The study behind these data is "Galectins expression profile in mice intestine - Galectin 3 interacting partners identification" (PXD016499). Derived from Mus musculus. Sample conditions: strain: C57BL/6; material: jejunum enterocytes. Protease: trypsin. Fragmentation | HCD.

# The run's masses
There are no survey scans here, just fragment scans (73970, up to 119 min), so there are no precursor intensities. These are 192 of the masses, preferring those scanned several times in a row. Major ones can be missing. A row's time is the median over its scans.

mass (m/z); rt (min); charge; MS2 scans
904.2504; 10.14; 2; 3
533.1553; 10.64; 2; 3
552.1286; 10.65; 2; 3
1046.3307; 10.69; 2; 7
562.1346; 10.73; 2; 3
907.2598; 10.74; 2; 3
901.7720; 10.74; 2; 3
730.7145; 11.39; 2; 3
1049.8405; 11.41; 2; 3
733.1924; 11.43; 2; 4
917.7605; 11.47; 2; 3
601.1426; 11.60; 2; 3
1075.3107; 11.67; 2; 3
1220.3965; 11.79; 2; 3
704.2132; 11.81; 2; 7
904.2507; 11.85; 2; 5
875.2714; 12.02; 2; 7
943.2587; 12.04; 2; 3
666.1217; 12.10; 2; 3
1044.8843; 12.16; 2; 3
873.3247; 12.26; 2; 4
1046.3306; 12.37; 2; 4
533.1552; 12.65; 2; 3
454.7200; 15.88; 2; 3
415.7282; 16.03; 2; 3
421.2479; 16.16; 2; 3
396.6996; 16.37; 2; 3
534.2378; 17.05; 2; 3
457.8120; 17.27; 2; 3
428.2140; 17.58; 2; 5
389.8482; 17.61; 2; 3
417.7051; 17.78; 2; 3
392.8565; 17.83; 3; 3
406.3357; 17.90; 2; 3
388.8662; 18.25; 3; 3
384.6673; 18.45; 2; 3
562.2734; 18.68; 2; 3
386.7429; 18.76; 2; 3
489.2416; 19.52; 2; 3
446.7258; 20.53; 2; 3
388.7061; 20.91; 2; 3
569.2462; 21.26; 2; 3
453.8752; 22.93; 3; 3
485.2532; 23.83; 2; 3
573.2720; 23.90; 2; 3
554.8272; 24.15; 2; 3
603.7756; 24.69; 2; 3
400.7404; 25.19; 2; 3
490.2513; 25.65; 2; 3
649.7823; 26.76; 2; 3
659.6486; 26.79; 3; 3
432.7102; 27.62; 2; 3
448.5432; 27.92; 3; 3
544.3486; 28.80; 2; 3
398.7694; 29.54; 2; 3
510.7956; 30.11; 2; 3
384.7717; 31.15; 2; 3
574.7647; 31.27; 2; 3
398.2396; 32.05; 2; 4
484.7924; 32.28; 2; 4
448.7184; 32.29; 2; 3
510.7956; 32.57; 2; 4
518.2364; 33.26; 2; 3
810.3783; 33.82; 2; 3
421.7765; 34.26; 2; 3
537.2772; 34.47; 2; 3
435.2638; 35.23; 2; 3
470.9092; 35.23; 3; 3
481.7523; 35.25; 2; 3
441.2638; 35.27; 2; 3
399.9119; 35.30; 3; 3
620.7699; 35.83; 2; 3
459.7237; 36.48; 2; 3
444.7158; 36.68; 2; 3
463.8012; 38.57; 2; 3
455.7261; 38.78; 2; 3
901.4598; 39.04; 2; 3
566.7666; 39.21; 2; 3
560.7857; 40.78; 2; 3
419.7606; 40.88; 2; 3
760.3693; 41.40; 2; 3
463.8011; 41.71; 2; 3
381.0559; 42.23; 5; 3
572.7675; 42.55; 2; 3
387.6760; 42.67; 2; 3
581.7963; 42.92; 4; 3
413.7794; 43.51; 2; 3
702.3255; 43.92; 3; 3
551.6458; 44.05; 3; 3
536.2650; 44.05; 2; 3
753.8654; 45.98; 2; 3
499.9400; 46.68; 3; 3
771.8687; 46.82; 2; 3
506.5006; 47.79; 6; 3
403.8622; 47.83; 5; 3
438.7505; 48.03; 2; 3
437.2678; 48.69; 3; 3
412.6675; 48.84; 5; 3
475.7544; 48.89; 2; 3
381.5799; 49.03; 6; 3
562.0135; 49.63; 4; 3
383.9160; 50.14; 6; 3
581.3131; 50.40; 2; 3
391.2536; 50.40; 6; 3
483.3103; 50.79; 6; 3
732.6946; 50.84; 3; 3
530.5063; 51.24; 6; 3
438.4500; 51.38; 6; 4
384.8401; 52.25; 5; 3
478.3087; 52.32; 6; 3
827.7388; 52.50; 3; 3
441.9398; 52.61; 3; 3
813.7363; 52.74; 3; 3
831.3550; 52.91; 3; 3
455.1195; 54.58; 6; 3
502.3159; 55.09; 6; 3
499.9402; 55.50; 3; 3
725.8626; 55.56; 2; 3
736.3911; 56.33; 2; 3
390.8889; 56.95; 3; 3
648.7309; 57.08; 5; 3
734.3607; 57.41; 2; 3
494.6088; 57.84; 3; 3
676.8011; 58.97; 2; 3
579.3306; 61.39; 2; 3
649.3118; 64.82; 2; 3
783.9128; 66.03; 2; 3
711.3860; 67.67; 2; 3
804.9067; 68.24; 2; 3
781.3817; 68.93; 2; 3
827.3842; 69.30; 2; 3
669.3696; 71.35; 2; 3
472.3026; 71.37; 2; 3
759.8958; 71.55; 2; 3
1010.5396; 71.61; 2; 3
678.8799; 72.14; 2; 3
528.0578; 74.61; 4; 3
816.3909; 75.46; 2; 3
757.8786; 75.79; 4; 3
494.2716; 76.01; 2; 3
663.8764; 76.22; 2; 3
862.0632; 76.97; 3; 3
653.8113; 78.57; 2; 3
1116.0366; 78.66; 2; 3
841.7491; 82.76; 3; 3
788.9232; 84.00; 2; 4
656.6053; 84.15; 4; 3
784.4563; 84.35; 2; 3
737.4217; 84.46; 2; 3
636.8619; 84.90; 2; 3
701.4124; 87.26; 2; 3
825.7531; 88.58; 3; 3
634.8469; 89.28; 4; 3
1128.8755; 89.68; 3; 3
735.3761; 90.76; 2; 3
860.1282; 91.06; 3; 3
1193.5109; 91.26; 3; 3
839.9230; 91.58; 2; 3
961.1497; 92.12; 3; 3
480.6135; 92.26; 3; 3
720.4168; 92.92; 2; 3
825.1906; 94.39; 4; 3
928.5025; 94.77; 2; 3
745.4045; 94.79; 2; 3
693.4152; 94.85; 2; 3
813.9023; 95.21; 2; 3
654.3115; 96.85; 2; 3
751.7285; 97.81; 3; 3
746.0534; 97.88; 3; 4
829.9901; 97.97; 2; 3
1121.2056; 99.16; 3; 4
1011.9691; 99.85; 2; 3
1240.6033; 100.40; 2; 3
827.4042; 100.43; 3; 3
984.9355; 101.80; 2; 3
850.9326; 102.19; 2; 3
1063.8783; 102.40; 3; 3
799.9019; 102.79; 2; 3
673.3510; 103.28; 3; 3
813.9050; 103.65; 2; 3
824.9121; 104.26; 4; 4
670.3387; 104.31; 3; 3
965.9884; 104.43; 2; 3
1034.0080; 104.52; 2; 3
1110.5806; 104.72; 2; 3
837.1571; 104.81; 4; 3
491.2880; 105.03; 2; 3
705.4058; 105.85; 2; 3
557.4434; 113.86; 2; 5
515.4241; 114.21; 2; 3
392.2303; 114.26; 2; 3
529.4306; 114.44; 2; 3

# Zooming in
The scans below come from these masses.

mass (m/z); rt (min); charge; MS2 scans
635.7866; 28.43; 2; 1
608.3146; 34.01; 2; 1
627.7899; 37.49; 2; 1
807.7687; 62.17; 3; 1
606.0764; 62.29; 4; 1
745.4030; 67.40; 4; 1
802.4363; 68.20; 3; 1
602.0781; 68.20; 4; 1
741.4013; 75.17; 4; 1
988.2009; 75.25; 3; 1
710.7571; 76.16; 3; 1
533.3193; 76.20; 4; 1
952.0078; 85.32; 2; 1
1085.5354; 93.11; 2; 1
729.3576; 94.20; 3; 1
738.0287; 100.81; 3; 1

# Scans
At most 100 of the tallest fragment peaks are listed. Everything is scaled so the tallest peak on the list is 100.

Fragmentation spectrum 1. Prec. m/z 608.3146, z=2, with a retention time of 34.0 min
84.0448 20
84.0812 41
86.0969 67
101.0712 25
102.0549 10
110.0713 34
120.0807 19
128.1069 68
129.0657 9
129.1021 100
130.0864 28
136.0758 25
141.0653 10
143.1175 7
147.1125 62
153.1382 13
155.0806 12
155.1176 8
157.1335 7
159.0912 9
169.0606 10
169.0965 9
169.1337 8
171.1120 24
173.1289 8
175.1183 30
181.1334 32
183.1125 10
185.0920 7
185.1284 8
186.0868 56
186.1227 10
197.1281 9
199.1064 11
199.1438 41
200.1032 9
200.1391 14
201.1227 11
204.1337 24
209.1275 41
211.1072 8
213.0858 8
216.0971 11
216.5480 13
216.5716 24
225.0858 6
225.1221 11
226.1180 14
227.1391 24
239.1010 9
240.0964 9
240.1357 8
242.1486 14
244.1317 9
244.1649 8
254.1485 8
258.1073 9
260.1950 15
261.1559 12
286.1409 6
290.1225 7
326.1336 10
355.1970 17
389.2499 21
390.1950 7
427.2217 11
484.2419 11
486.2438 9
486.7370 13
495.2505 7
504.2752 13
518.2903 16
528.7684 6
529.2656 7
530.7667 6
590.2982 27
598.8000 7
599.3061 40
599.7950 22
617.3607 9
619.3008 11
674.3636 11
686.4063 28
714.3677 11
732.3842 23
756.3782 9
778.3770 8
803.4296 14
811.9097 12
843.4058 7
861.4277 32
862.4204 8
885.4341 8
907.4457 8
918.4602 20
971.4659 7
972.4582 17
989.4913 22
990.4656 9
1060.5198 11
What each peak is:
m/z 147.1125: y1+
m/z 204.1337: y2+
m/z 389.2499: y4+
m/z 504.2752: y5+
m/z 619.3008: y6+
m/z 732.3842: y7+
m/z 861.4277: y8+
m/z 989.4913: y9+
m/z 495.2505: y9++
m/z 1060.5198: y10+
m/z 530.7667: y10++
m/z 227.1391: b2+
m/z 355.1970: b3+
m/z 484.2419: b4+
m/z 129.1021: y1-H2O+
m/z 130.0864: y1-NH3+
m/z 186.1227: y2-H2O+
m/z 244.1317: y5-NH3++
m/z 714.3677: y7-H2O+
m/z 843.4058: y8-H2O+
m/z 971.4659: y9-H2O+
m/z 972.4582: y9-NH3+
m/z 486.2438: y9-H2O++
m/z 486.7370: y9-NH3++
m/z 209.1275: b2-H2O+
m/z 128.1069: a1+
m/z 199.1438: a2+
m/z 599.3061: p-H2O++
m/z 599.7950: p-NH3++
m/z 84.0448: Imm-E-H2O
m/z 84.0812: Imm-K-NH3
m/z 86.0969: Imm-L/I
m/z 101.0712: Imm-Q
m/z 102.0549: Imm-E
Call: [+42.0106]-LAQELDDGKGK [very likely]

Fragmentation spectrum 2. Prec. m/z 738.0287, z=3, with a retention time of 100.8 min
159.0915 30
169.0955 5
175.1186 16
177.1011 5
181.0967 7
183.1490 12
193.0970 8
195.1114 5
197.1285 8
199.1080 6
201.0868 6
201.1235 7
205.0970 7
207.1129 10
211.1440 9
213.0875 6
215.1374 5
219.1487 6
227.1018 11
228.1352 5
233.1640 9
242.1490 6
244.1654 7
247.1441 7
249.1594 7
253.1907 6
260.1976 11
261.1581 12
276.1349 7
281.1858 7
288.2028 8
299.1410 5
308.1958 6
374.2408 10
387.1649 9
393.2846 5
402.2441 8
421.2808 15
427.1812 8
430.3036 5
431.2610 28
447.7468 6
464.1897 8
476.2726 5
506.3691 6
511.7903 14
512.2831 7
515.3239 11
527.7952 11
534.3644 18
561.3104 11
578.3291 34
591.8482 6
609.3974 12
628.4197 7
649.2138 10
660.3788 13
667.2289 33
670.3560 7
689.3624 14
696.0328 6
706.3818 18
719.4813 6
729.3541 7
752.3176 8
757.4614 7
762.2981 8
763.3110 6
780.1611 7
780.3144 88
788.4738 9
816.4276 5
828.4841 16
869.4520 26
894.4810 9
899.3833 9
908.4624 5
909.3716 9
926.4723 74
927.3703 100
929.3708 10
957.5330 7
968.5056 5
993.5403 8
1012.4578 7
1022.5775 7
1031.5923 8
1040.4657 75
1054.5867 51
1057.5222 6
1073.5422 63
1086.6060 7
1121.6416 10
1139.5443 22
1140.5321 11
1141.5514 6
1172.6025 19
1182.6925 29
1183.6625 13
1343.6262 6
What each peak is:
m/z 260.1976: y2+
m/z 374.2408: y3+
m/z 431.2610: y4+
m/z 578.3291: y5+
m/z 706.3818: y6+
m/z 869.4520: y7+
m/z 926.4723: y8+
m/z 1073.5422: y9+
m/z 1172.6025: y10+
m/z 667.2289: b6+
m/z 780.3144: b7+
m/z 927.3703: b8+
m/z 464.1897: b8++
m/z 1040.4657: b9+
m/z 1139.5443: b10+
m/z 1343.6262: b12+
m/z 561.3104: y5-NH3+
m/z 689.3624: y6-NH3+
m/z 649.2138: b6-H2O+
m/z 762.2981: b7-H2O+
m/z 909.3716: b8-H2O+
m/z 201.0868: a2+
m/z 752.3176: a7+
m/z 899.3833: a8+
m/z 177.1011: int FG-CO
m/z 205.0970: int FG
m/z 219.1487: int VF-CO
m/z 228.1352: int NI
m/z 233.1640: int IF-CO
m/z 247.1441: int VF
m/z 261.1581: int IF
m/z 276.1349: int QF
Call: [+42.0106]-ADHGDEIFLVFGYQFGNIK [toss-up]

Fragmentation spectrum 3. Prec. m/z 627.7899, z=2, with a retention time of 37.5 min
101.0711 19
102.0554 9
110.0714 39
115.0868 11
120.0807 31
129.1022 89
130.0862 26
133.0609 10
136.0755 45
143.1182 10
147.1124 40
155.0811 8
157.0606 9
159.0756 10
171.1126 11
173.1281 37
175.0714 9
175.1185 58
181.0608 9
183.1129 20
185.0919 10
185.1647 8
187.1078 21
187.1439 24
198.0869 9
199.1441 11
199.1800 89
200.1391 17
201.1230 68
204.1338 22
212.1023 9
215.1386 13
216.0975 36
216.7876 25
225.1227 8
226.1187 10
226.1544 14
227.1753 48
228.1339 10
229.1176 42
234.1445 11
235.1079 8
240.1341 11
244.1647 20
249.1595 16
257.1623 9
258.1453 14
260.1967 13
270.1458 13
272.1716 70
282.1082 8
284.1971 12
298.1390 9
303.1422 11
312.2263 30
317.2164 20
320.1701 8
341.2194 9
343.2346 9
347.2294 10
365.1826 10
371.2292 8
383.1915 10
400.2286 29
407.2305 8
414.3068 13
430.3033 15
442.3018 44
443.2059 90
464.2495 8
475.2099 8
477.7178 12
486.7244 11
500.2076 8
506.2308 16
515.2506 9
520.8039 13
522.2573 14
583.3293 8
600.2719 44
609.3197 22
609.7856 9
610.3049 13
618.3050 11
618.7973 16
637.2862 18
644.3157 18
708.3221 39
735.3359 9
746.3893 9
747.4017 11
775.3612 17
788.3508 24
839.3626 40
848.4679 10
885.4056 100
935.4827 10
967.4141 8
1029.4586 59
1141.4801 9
What each peak is:
m/z 147.1124: y1+
m/z 260.1967: y2+
m/z 407.2305: y3+
m/z 522.2573: y4+
m/z 637.2862: y5+
m/z 708.3221: y6+
m/z 839.3626: y7+
m/z 967.4141: y8+
m/z 1141.4801: y10+
m/z 201.1230: b2+
m/z 129.1022: y1-H2O+
m/z 130.0862: y1-NH3+
m/z 343.2346: y3-CH4SO+
m/z 775.3612: y7-CH4SO+
m/z 475.2099: y8-H2O++
m/z 183.1129: b2-H2O+
m/z 270.1458: b3-H2O+
m/z 173.1281: a2+
m/z 101.0711: Imm-Q
Call: LSSQMADDM[+15.9949]LK [near certain]

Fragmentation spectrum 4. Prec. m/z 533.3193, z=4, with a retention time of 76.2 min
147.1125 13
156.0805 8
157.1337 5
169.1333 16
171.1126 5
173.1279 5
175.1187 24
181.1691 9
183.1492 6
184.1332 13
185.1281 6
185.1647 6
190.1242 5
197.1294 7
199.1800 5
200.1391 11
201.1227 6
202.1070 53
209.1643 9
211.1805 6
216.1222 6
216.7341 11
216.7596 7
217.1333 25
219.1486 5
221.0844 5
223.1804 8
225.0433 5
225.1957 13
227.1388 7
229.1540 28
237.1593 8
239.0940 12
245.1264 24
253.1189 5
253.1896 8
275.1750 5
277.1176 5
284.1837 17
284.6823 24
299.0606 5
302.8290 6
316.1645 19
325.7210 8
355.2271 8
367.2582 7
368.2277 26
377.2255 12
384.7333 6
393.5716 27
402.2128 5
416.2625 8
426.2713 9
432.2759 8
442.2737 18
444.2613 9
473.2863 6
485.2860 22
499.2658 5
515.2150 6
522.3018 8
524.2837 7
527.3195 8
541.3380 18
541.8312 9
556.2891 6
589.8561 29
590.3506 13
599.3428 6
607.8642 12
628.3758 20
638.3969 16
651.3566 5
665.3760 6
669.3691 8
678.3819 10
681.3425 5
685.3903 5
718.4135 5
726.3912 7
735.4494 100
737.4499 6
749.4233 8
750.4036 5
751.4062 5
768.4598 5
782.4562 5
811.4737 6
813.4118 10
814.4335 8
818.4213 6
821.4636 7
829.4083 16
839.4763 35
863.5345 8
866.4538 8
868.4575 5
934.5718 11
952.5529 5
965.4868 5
What each peak is:
m/z 175.1187: y1+
m/z 442.2737: y4+
m/z 541.3380: y5+
m/z 638.3969: y6+
m/z 735.4494: y7+
m/z 368.2277: y7++
m/z 863.5345: y8+
m/z 432.2759: y8++
m/z 934.5718: y9+
m/z 589.8561: y11++
m/z 393.5716: y11+++
m/z 185.1281: b2+
m/z 522.3018: b5+
m/z 669.3691: b6+
m/z 782.4562: b7+
m/z 839.4763: b8+
m/z 952.5529: b9+
m/z 718.4135: y7-NH3+
m/z 651.3566: b6-H2O+
m/z 821.4636: b8-H2O+
m/z 157.1337: a2+
m/z 316.1645: int PFA
m/z 444.2613: int PFAK
m/z 499.2658: int HTFL
Call: IAVHTFLGIPFAKPPVGPLR [near certain]

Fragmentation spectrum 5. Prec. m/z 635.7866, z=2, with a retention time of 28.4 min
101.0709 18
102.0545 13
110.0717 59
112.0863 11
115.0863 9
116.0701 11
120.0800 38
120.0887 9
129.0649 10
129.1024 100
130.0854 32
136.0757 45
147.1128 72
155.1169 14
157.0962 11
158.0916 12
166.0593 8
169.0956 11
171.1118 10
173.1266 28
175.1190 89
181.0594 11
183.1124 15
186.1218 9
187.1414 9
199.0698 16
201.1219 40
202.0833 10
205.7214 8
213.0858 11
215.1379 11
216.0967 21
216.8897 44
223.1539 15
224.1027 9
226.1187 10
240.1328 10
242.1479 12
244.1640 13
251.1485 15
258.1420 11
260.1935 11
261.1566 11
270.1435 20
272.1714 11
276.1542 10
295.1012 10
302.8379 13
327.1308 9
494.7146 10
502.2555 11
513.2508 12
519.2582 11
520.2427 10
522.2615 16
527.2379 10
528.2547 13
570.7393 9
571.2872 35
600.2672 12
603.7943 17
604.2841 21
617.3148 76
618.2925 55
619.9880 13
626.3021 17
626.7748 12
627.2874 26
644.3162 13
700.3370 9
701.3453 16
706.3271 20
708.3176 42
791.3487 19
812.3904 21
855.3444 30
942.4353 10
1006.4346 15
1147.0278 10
Compared with scan 3, the neutral mass is about 15.99 Da heavier. Recurring here: that scan's b2+, y1+, y2+, y4+ and y6+. Shifted by that mass: scan 3's y7+ to 855.3444.
What each peak is:
m/z 147.1128: y1+
m/z 260.1935: y2+
m/z 522.2615: y4+
m/z 708.3176: y6+
m/z 855.3444: y7+
m/z 201.1219: b2+
m/z 129.1024: y1-H2O+
m/z 130.0854: y1-NH3+
m/z 644.3162: y6-CH4SO+
m/z 791.3487: y7-CH4SO+
m/z 570.7393: y10-NH3++
m/z 183.1124: b2-H2O+
m/z 270.1435: b3-H2O+
m/z 173.1266: a2+
m/z 626.7748: p-H2O++
m/z 101.0709: Imm-Q
Call: LSSQM[+15.9949]ADDM[+15.9949]LK [near certain]

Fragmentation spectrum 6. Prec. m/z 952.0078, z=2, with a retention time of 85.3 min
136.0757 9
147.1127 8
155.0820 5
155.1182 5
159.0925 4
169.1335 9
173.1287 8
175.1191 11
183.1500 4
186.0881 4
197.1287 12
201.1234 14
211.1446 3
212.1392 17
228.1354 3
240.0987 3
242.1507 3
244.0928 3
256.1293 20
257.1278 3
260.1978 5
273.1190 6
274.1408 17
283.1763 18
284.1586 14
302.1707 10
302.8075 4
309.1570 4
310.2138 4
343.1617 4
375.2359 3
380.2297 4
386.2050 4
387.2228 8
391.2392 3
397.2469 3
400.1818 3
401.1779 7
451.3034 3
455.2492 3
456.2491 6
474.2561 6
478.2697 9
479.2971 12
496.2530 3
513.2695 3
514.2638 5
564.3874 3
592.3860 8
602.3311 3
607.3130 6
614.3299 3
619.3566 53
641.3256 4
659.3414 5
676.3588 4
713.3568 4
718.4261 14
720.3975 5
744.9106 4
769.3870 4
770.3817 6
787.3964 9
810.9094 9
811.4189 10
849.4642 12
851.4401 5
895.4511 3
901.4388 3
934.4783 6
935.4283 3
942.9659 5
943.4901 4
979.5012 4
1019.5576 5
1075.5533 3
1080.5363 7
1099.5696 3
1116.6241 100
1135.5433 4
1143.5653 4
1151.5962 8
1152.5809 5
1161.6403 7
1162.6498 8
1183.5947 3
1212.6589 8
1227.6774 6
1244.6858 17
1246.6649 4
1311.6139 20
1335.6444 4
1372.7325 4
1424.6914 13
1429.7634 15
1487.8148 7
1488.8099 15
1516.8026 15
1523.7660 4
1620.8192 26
What each peak is:
m/z 175.1191: y1+
m/z 375.2359: y3+
m/z 619.3566: y5+
m/z 718.4261: y6+
m/z 849.4642: y7+
m/z 1116.6241: y10+
m/z 1244.6858: y11+
m/z 1372.7325: y12+
m/z 1429.7634: y13+
m/z 1516.8026: y14+
m/z 274.1408: b3+
m/z 387.2228: b4+
m/z 474.2561: b5+
m/z 659.3414: b7+
m/z 787.3964: b8+
m/z 602.3311: y5-NH3+
m/z 614.3299: y11-NH3++
m/z 256.1293: b3-H2O+
m/z 456.2491: b5-H2O+
m/z 513.2695: b6-H2O+
m/z 641.3256: b7-H2O+
m/z 769.3870: b8-H2O+
m/z 943.4901: p-NH3++
m/z 155.0820: int PG
m/z 169.1335: int VP-CO
m/z 173.1287: int LS-CO
m/z 186.0881: int GQ
m/z 197.1287: int VP
m/z 201.1234: int LS
m/z 273.1190: int SGQ
m/z 386.2050: int LSGQ
m/z 401.1779: int SGQQ
Call: SSVLSGQQPGLMVPFSLR [near certain]

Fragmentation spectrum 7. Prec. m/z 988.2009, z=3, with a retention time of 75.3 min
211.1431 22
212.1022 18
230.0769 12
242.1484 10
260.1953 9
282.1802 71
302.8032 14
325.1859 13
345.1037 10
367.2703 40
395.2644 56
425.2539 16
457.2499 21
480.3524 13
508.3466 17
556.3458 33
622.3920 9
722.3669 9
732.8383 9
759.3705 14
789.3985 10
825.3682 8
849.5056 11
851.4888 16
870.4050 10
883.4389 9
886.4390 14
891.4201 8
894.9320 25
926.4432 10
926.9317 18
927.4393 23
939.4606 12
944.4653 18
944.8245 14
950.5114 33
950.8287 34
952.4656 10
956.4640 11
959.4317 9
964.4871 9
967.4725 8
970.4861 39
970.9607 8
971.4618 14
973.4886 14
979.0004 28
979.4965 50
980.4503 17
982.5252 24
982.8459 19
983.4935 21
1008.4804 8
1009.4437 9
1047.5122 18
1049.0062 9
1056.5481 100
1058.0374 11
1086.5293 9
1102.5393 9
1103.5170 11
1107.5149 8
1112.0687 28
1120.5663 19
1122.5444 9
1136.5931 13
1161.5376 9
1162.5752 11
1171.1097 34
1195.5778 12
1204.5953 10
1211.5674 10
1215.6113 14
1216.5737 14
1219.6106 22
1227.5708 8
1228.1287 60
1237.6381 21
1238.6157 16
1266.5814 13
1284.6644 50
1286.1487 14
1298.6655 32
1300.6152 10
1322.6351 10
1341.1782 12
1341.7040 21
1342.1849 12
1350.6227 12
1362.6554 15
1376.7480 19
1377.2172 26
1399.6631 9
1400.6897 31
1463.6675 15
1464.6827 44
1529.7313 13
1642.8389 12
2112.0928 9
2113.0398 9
What each peak is:
m/z 260.1953: y2+
m/z 556.3458: y5+
m/z 849.5056: y7+
m/z 425.2539: y7++
m/z 1642.8389: y14+
m/z 2112.0928: y18+
m/z 1056.5481: y18++
m/z 1120.5663: y19++
m/z 1171.1097: y20++
m/z 1228.1287: y21++
m/z 1284.6644: y22++
m/z 1376.7480: y24++
m/z 211.1431: b2+
m/z 282.1802: b3+
m/z 395.2644: b4+
m/z 508.3466: b5+
m/z 622.3920: b6+
m/z 851.4888: b8+
m/z 1112.0687: y19-NH3++
m/z 1162.5752: y20-NH3++
m/z 1219.6106: y21-NH3++
m/z 367.2703: a4+
m/z 480.3524: a5+
m/z 982.5252: p-NH3+++
Call: IPALLNTQPMLQLEYTATDRHPQALK [very likely]

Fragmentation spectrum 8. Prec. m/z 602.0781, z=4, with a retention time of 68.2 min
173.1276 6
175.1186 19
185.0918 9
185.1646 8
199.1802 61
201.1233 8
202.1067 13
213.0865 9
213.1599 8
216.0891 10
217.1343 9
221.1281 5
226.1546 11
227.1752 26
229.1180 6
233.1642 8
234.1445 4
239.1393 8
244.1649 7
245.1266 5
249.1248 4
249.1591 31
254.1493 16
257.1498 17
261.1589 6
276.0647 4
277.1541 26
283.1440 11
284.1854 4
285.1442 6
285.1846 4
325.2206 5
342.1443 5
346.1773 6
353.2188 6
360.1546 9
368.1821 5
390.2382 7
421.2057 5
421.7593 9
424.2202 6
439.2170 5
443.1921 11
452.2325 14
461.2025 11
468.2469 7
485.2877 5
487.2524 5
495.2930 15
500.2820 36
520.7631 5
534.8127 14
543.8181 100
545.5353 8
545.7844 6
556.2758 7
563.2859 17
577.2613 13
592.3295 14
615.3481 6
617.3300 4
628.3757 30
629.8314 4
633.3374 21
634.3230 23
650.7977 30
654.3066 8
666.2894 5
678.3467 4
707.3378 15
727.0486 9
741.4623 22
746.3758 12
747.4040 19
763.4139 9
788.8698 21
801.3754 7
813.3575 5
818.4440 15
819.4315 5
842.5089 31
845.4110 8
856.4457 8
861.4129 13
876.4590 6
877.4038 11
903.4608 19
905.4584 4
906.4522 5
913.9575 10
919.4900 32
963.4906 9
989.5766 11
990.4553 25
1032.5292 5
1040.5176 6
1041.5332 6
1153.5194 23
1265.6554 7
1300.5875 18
What each peak is:
m/z 234.1445: y2+
m/z 678.3467: y6+
m/z 903.4608: y8+
m/z 452.2325: y8++
m/z 1040.5176: y9+
m/z 520.7631: y9++
m/z 1265.6554: y11+
m/z 633.3374: y11++
m/z 763.4139: y13++
m/z 856.4457: y15++
m/z 913.9575: y16++
m/z 963.4906: y17++
m/z 1041.5332: y19++
m/z 727.0486: y20+++
m/z 545.5353: y20++++
m/z 227.1752: b2+
m/z 1032.5292: y19-H2O++
m/z 199.1802: a2+
m/z 545.7844: y20++++ 13C
Call: IIPGVVDGEFLPKHPQELMASK [near certain]
Apparently also in the isolation window: ILYLFYEDMKENPK, charge 3, m/z 601.64; its peaks: y2+ 244.1649, b3+ 390.2382, y4+ 487.2524, y5+ 615.3481, y7+ 861.4129, y8+ 990.4553, y9+ 1153.5194, y10+ 1300.5875

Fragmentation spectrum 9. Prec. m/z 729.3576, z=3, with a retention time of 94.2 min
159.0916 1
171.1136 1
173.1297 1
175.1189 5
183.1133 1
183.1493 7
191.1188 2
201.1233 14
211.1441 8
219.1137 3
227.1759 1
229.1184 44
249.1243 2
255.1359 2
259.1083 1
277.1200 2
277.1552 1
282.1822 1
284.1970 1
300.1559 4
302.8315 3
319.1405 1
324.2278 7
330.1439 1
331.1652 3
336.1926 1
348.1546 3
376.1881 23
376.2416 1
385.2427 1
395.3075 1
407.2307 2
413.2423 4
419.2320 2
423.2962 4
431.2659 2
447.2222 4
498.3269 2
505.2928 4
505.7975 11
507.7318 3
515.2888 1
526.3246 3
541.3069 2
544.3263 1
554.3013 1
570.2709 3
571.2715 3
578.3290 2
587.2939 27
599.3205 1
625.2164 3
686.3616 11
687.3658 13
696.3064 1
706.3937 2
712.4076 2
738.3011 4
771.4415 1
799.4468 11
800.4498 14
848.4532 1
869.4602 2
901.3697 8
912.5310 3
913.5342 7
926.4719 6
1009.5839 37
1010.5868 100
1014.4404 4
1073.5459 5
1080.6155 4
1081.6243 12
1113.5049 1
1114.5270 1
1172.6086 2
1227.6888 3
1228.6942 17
What each peak is: no ion series assigned
Call: unknown

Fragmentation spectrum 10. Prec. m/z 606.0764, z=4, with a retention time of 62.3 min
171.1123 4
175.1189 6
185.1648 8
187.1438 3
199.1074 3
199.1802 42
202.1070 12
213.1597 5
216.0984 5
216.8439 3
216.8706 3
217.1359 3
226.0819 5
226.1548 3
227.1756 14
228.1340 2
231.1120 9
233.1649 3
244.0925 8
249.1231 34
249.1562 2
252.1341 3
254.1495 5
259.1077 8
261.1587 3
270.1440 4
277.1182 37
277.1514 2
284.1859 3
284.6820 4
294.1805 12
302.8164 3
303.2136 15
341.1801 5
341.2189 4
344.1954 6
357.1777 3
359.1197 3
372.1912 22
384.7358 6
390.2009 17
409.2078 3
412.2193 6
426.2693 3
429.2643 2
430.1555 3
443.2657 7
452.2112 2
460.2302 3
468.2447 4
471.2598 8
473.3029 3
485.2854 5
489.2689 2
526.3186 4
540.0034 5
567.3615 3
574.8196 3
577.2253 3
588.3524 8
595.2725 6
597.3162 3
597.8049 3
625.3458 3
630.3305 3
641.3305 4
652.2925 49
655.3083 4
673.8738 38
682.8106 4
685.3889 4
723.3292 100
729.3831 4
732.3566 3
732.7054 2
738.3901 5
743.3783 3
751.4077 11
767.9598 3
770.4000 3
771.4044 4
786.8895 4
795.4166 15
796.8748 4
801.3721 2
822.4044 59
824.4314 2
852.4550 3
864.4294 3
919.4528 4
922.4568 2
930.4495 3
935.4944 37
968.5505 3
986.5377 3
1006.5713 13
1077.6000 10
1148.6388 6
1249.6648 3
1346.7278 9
Compared with scan 8, this peptide measures about 15.99 Da heavier. Recurring here: that scan's b2+. Shifted by that mass, divided by the ion's charge: scan 8's y8+ to 919.4528, y8++ to 460.2302, y11++ to 641.3305, y13++ to 771.4044, y15++ to 864.4294.
What each peak is:
m/z 452.2112: y4+
m/z 822.4044: y7+
m/z 919.4528: y8+
m/z 460.2302: y8++
m/z 641.3305: y11++
m/z 771.4044: y13++
m/z 864.4294: y15++
m/z 227.1756: b2+
m/z 199.1802: a2+
Call: IIPGVVDGEFLPKHPQELM[+15.9949]ASK [very likely]
Apparently also in the isolation window: EFLVAGGEDFK, charge 2, m/z 606.30; its peaks: b2+ 277.1182, y2+ 294.1805, b3+ 390.2009, y3+ 409.2078, b4+ 489.2689, y5+ 595.2725, y6+ 652.2925, y7+ 723.3292

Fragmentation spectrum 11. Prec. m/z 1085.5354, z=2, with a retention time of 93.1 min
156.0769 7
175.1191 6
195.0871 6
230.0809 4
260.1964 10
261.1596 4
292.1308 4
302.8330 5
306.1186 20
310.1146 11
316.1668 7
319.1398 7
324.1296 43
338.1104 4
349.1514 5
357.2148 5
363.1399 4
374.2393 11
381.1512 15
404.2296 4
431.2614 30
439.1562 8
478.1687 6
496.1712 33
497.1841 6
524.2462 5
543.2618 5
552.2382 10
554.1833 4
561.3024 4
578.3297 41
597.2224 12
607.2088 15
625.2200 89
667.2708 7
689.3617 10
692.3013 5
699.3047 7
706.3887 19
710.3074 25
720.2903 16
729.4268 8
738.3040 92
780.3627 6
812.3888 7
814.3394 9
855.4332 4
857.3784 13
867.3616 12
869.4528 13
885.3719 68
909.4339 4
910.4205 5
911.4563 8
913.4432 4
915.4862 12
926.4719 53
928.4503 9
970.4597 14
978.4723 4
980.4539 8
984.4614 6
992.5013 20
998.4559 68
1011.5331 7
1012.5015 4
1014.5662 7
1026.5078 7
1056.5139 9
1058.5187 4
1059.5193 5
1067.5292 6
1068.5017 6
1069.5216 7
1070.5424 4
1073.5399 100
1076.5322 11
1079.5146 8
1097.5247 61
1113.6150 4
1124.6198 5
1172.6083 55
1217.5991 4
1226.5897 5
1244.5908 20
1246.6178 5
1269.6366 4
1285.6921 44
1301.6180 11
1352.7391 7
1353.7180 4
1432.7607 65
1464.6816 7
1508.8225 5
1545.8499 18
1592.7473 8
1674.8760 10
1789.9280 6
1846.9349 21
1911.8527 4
What each peak is:
m/z 260.1964: y2+
m/z 374.2393: y3+
m/z 431.2614: y4+
m/z 578.3297: y5+
m/z 706.3887: y6+
m/z 869.4528: y7+
m/z 926.4719: y8+
m/z 1073.5399: y9+
m/z 1172.6083: y10+
m/z 1285.6921: y11+
m/z 1432.7607: y12+
m/z 1545.8499: y13+
m/z 1674.8760: y14+
m/z 1789.9280: y15+
m/z 1846.9349: y16+
m/z 992.5013: y17++
m/z 324.1296: b3+
m/z 381.1512: b4+
m/z 625.2200: b6+
m/z 738.3040: b7+
m/z 885.3719: b8+
m/z 998.4559: b9+
m/z 1097.5247: b10+
m/z 1244.5908: b11+
m/z 1301.6180: b12+
m/z 1464.6816: b13+
m/z 1592.7473: b14+
m/z 357.2148: y3-NH3+
m/z 561.3024: y5-NH3+
m/z 689.3617: y6-NH3+
m/z 1056.5139: y9-NH3+
m/z 306.1186: b3-H2O+
m/z 363.1399: b4-H2O+
m/z 478.1687: b5-H2O+
m/z 607.2088: b6-H2O+
m/z 720.2903: b7-H2O+
m/z 867.3616: b8-H2O+
m/z 980.4539: b9-H2O+
m/z 1079.5146: b10-H2O+
m/z 1226.5897: b11-H2O+
m/z 597.2224: a6+
m/z 710.3074: a7+
m/z 857.3784: a8+
m/z 970.4597: a9+
m/z 1076.5322: p-H2O++
m/z 195.0871: int HG
m/z 261.1596: int IF
m/z 292.1308: int YQ
m/z 310.1146: int DHG
m/z 319.1398: int FGN
m/z 349.1514: int GYQ
m/z 439.1562: int HGDE
Call: ADHGDEIFLVFGYQFGNIK [near certain]

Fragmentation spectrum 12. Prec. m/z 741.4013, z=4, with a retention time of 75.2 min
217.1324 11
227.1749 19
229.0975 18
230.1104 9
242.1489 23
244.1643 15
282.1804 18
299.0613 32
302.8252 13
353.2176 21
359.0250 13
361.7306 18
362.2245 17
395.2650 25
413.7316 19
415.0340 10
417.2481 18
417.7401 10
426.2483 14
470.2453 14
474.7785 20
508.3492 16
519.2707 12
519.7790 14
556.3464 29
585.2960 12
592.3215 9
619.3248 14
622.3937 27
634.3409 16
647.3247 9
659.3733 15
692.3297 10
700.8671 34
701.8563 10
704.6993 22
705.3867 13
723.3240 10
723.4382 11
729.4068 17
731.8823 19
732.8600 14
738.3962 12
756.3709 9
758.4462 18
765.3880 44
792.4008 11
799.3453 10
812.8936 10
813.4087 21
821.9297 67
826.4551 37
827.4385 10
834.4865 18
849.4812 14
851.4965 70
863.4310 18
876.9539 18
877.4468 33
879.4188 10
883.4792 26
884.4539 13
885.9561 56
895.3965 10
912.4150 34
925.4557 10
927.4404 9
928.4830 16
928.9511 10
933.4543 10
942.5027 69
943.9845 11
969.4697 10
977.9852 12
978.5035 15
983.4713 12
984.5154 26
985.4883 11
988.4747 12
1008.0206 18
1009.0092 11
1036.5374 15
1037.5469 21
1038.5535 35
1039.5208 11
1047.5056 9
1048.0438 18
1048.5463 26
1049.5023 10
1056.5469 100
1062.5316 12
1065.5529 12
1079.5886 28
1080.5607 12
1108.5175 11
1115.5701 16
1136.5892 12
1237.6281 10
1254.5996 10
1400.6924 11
Same neutral mass as scan 7, in a different charge state and at about the same time. Shared peaks include scan 7's b3+, b4+, b5+, b6+, b8+, y5+ and y18++.
What each peak is:
m/z 556.3464: y5+
m/z 700.8671: y12++
m/z 765.3880: y13++
m/z 821.9297: y14++
m/z 885.9561: y15++
m/z 942.5027: y16++
m/z 1008.0206: y17++
m/z 1056.5469: y18++
m/z 704.6993: y18+++
m/z 282.1804: b3+
m/z 395.2650: b4+
m/z 508.3492: b5+
m/z 622.3937: b6+
m/z 723.4382: b7+
m/z 851.4965: b8+
m/z 1079.5886: b10+
m/z 1048.5463: y9-NH3+
m/z 813.4087: y14-NH3++
m/z 876.9539: y15-H2O++
m/z 877.4468: y15-NH3++
m/z 227.1749: int LL
m/z 242.1489: int LQ
m/z 470.2453: int QPML
Call: IPALLNTQPMLQLEYTATDRHPQALK [very likely]

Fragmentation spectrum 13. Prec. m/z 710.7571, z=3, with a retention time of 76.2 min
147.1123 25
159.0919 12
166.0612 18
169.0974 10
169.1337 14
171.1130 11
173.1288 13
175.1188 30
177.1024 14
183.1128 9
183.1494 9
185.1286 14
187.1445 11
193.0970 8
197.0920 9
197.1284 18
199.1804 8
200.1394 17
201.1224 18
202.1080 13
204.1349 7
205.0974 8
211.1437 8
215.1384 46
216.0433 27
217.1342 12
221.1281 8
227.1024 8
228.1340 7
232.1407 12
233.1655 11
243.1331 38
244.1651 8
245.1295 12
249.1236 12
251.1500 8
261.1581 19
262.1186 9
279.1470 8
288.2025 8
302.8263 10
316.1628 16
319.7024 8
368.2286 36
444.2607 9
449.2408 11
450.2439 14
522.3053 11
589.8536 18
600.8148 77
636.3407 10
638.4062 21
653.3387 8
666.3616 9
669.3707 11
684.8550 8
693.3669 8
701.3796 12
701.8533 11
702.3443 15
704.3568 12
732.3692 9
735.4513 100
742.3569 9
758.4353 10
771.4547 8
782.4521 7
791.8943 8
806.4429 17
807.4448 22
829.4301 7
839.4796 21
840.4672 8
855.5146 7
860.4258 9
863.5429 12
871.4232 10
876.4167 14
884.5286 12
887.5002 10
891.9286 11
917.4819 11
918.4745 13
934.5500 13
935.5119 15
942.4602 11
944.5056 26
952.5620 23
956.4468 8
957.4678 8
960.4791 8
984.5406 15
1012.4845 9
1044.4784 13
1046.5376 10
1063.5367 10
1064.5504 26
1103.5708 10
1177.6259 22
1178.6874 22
Same neutral mass as scan 4, in a different charge state and at about the same time. Shared peaks include scan 4's b8+, b9+, y1+, y6+, y7+, y7++, y8+ and y11++.
What each peak is:
m/z 175.1188: y1+
m/z 288.2025: y2+
m/z 638.4062: y6+
m/z 319.7024: y6++
m/z 735.4513: y7+
m/z 368.2286: y7++
m/z 863.5429: y8+
m/z 1178.6874: y11+
m/z 589.8536: y11++
m/z 855.5146: y16++
m/z 185.1286: b2+
m/z 522.3053: b5+
m/z 669.3707: b6+
m/z 782.4521: b7+
m/z 839.4796: b8+
m/z 952.5620: b9+
m/z 934.5500: b9-H2O+
m/z 316.1628: int PFA
m/z 444.2607: int PFAK
Call: IAVHTFLGIPFAKPPVGPLR [near certain]

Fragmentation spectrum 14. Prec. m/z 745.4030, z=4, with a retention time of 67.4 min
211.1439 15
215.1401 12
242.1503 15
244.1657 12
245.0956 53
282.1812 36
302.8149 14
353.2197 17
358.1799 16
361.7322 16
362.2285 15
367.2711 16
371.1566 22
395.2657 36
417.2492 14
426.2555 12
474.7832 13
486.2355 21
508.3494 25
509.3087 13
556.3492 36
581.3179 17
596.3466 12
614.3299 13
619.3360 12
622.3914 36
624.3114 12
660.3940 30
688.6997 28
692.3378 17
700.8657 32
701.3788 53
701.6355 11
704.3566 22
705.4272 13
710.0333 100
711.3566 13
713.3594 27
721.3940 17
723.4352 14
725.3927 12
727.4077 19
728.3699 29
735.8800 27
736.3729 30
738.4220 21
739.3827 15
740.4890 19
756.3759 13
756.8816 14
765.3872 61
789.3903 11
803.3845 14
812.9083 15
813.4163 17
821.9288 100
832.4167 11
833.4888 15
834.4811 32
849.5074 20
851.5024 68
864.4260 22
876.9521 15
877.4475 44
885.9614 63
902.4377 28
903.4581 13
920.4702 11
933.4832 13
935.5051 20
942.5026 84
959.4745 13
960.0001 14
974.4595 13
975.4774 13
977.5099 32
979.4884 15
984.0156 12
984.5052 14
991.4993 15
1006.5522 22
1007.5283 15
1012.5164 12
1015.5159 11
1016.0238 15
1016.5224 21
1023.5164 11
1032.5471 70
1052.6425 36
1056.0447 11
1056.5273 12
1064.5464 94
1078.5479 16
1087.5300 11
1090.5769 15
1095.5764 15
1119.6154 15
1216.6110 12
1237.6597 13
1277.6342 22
Against scan 7, the neutral mass is about 16.00 Da heavier. Shared peaks include that scan's b2+, b3+, b4+, b5+, b6+, b8+, y5+ and y7+. Moved by the same mass, divided by the ion's charge: that scan's y18++ to 1064.5464.
What each peak is:
m/z 556.3492: y5+
m/z 849.5074: y7+
m/z 1237.6597: y11+
m/z 619.3360: y11++
m/z 700.8657: y12++
m/z 765.3872: y13++
m/z 821.9288: y14++
m/z 885.9614: y15++
m/z 942.5026: y16++
m/z 1016.0238: y17++
m/z 1064.5464: y18++
m/z 710.0333: y18+++
m/z 211.1439: b2+
m/z 282.1812: b3+
m/z 395.2657: b4+
m/z 508.3494: b5+
m/z 622.3914: b6+
m/z 723.4352: b7+
m/z 851.5024: b8+
m/z 1095.5764: b10+
m/z 756.3759: y13-H2O++
m/z 756.8816: y13-NH3++
m/z 813.4163: y14-NH3++
m/z 876.9521: y15-H2O++
m/z 877.4475: y15-NH3++
m/z 984.0156: y17-CH4SO++
m/z 1032.5471: y18-CH4SO++
m/z 1056.0447: y18-NH3++
m/z 705.4272: b7-H2O+
m/z 833.4888: b8-H2O+
m/z 834.4811: b8-NH3+
m/z 1078.5479: b10-NH3+
m/z 367.2711: a4+
m/z 242.1503: int LQ
m/z 245.0956: int PM[+15.9949]
m/z 358.1799: int PM[+15.9949]L
m/z 486.2355: int QPM[+15.9949]L
m/z 509.3087: int PALLN
m/z 728.3699: int PM[+15.9949]LQLE
m/z 1016.5224: y17++ 13C
Call: IPALLNTQPM[+15.9949]LQLEYTATDRHPQALK [very likely]

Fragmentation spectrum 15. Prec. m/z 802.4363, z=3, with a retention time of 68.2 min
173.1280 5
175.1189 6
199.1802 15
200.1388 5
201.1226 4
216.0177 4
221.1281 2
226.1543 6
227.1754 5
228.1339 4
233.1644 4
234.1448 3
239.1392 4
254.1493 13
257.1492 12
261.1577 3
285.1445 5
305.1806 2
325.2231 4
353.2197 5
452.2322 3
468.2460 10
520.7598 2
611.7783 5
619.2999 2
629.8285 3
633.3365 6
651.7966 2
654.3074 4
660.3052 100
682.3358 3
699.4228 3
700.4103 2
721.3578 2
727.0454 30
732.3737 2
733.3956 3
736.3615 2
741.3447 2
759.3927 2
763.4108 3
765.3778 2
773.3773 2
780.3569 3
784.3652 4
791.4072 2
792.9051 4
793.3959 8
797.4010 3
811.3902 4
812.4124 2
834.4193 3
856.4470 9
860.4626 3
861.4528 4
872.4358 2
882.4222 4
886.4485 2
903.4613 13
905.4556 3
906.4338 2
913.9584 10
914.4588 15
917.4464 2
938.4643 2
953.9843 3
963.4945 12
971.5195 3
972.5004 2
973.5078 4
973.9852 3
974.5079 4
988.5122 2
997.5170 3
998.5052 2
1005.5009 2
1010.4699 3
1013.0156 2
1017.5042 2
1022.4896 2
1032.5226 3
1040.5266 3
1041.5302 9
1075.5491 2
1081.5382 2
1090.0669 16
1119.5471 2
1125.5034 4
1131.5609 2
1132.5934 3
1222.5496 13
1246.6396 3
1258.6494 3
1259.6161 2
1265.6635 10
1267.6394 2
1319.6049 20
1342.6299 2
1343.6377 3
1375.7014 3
Same neutral mass as scan 8, in a different charge state and at about the same time. Recurring here: that scan's y11+, y11++, y13++, y15++, y16++, y17++, y19++ and y20+++.
What each peak is:
m/z 234.1448: y2+
m/z 305.1806: y3+
m/z 903.4613: y8+
m/z 452.2322: y8++
m/z 1040.5266: y9+
m/z 520.7598: y9++
m/z 1265.6635: y11+
m/z 633.3365: y11++
m/z 763.4108: y13++
m/z 856.4470: y15++
m/z 913.9584: y16++
m/z 963.4945: y17++
m/z 1013.0156: y18++
m/z 1041.5302: y19++
m/z 1090.0669: y20++
m/z 727.0454: y20+++
m/z 227.1754: b2+
m/z 886.4485: y8-NH3+
m/z 905.4556: y16-NH3++
m/z 1032.5226: y19-H2O++
m/z 1081.5382: y20-NH3++
m/z 199.1802: a2+
m/z 254.1493: int PGV
m/z 353.2197: int PGVV
m/z 468.2460: int PQEL
m/z 914.4588: y16++ 13C
Call: IIPGVVDGEFLPKHPQELMASK [near certain]

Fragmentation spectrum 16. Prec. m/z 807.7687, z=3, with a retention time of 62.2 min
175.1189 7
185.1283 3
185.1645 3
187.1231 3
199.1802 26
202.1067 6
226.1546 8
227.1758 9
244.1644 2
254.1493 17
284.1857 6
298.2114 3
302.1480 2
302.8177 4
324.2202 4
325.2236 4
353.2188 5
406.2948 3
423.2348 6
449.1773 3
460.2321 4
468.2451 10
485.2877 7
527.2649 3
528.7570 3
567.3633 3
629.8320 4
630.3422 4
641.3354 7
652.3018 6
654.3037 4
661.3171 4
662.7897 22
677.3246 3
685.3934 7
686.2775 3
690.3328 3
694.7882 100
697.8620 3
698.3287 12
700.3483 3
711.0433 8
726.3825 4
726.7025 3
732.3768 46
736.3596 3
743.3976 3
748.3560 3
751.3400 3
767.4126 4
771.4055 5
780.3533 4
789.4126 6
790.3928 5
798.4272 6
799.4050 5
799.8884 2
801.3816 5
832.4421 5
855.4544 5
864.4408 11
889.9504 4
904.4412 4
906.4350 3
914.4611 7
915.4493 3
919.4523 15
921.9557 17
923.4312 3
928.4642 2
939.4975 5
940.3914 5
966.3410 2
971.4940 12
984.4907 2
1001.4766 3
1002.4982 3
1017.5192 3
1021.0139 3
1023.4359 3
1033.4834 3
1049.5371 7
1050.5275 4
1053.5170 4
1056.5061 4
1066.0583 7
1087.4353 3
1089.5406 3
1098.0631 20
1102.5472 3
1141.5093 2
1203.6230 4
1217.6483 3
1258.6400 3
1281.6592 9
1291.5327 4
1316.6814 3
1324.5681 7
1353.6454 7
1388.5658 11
Same neutral mass as scan 10, in a different charge state and at about the same time. Shared peaks include scan 10's b2+, y8+, y8++, y11++, y13++ and y15++.
What each peak is:
m/z 919.4523: y8+
m/z 460.2321: y8++
m/z 1056.5061: y9+
m/z 528.7570: y9++
m/z 1281.6592: y11+
m/z 641.3354: y11++
m/z 771.4055: y13++
m/z 864.4408: y15++
m/z 921.9557: y16++
m/z 971.4940: y17++
m/z 1021.0139: y18++
m/z 1049.5371: y19++
m/z 1098.0631: y20++
m/z 732.3768: y20+++
m/z 227.1758: b2+
m/z 630.3422: y6-CH4SO+
m/z 677.3246: y6-NH3+
m/z 855.4544: y8-CH4SO+
m/z 832.4421: y15-CH4SO++
m/z 889.9504: y16-CH4SO++
m/z 1066.0583: y20-CH4SO++
m/z 1089.5406: y20-NH3++
m/z 743.3976: b14-NH3++
m/z 1050.5275: b19-NH3++
m/z 199.1802: a2+
m/z 254.1493: int PGV
m/z 353.2188: int PGVV
m/z 468.2451: int PQEL
Call: IIPGVVDGEFLPKHPQELM[+15.9949]ASK [very likely]

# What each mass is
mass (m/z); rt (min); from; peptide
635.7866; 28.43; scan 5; LSSQM[+15.9949]ADDM[+15.9949]LK
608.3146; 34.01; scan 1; [+42.0106]-LAQELDDGKGK
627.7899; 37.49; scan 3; LSSQMADDM[+15.9949]LK
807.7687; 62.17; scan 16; IIPGVVDGEFLPKHPQELM[+15.9949]ASK
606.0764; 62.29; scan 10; IIPGVVDGEFLPKHPQELM[+15.9949]ASK
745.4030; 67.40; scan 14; IPALLNTQPM[+15.9949]LQLEYTATDRHPQALK
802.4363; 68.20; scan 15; IIPGVVDGEFLPKHPQELMASK
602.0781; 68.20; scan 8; IIPGVVDGEFLPKHPQELMASK
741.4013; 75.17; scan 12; IPALLNTQPMLQLEYTATDRHPQALK
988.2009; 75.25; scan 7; IPALLNTQPMLQLEYTATDRHPQALK
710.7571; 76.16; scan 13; IAVHTFLGIPFAKPPVGPLR
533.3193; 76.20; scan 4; IAVHTFLGIPFAKPPVGPLR
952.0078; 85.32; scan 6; SSVLSGQQPGLMVPFSLR
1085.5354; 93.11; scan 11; ADHGDEIFLVFGYQFGNIK
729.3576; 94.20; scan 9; unknown
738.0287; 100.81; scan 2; [+42.0106]-ADHGDEIFLVFGYQFGNIK (uncertain)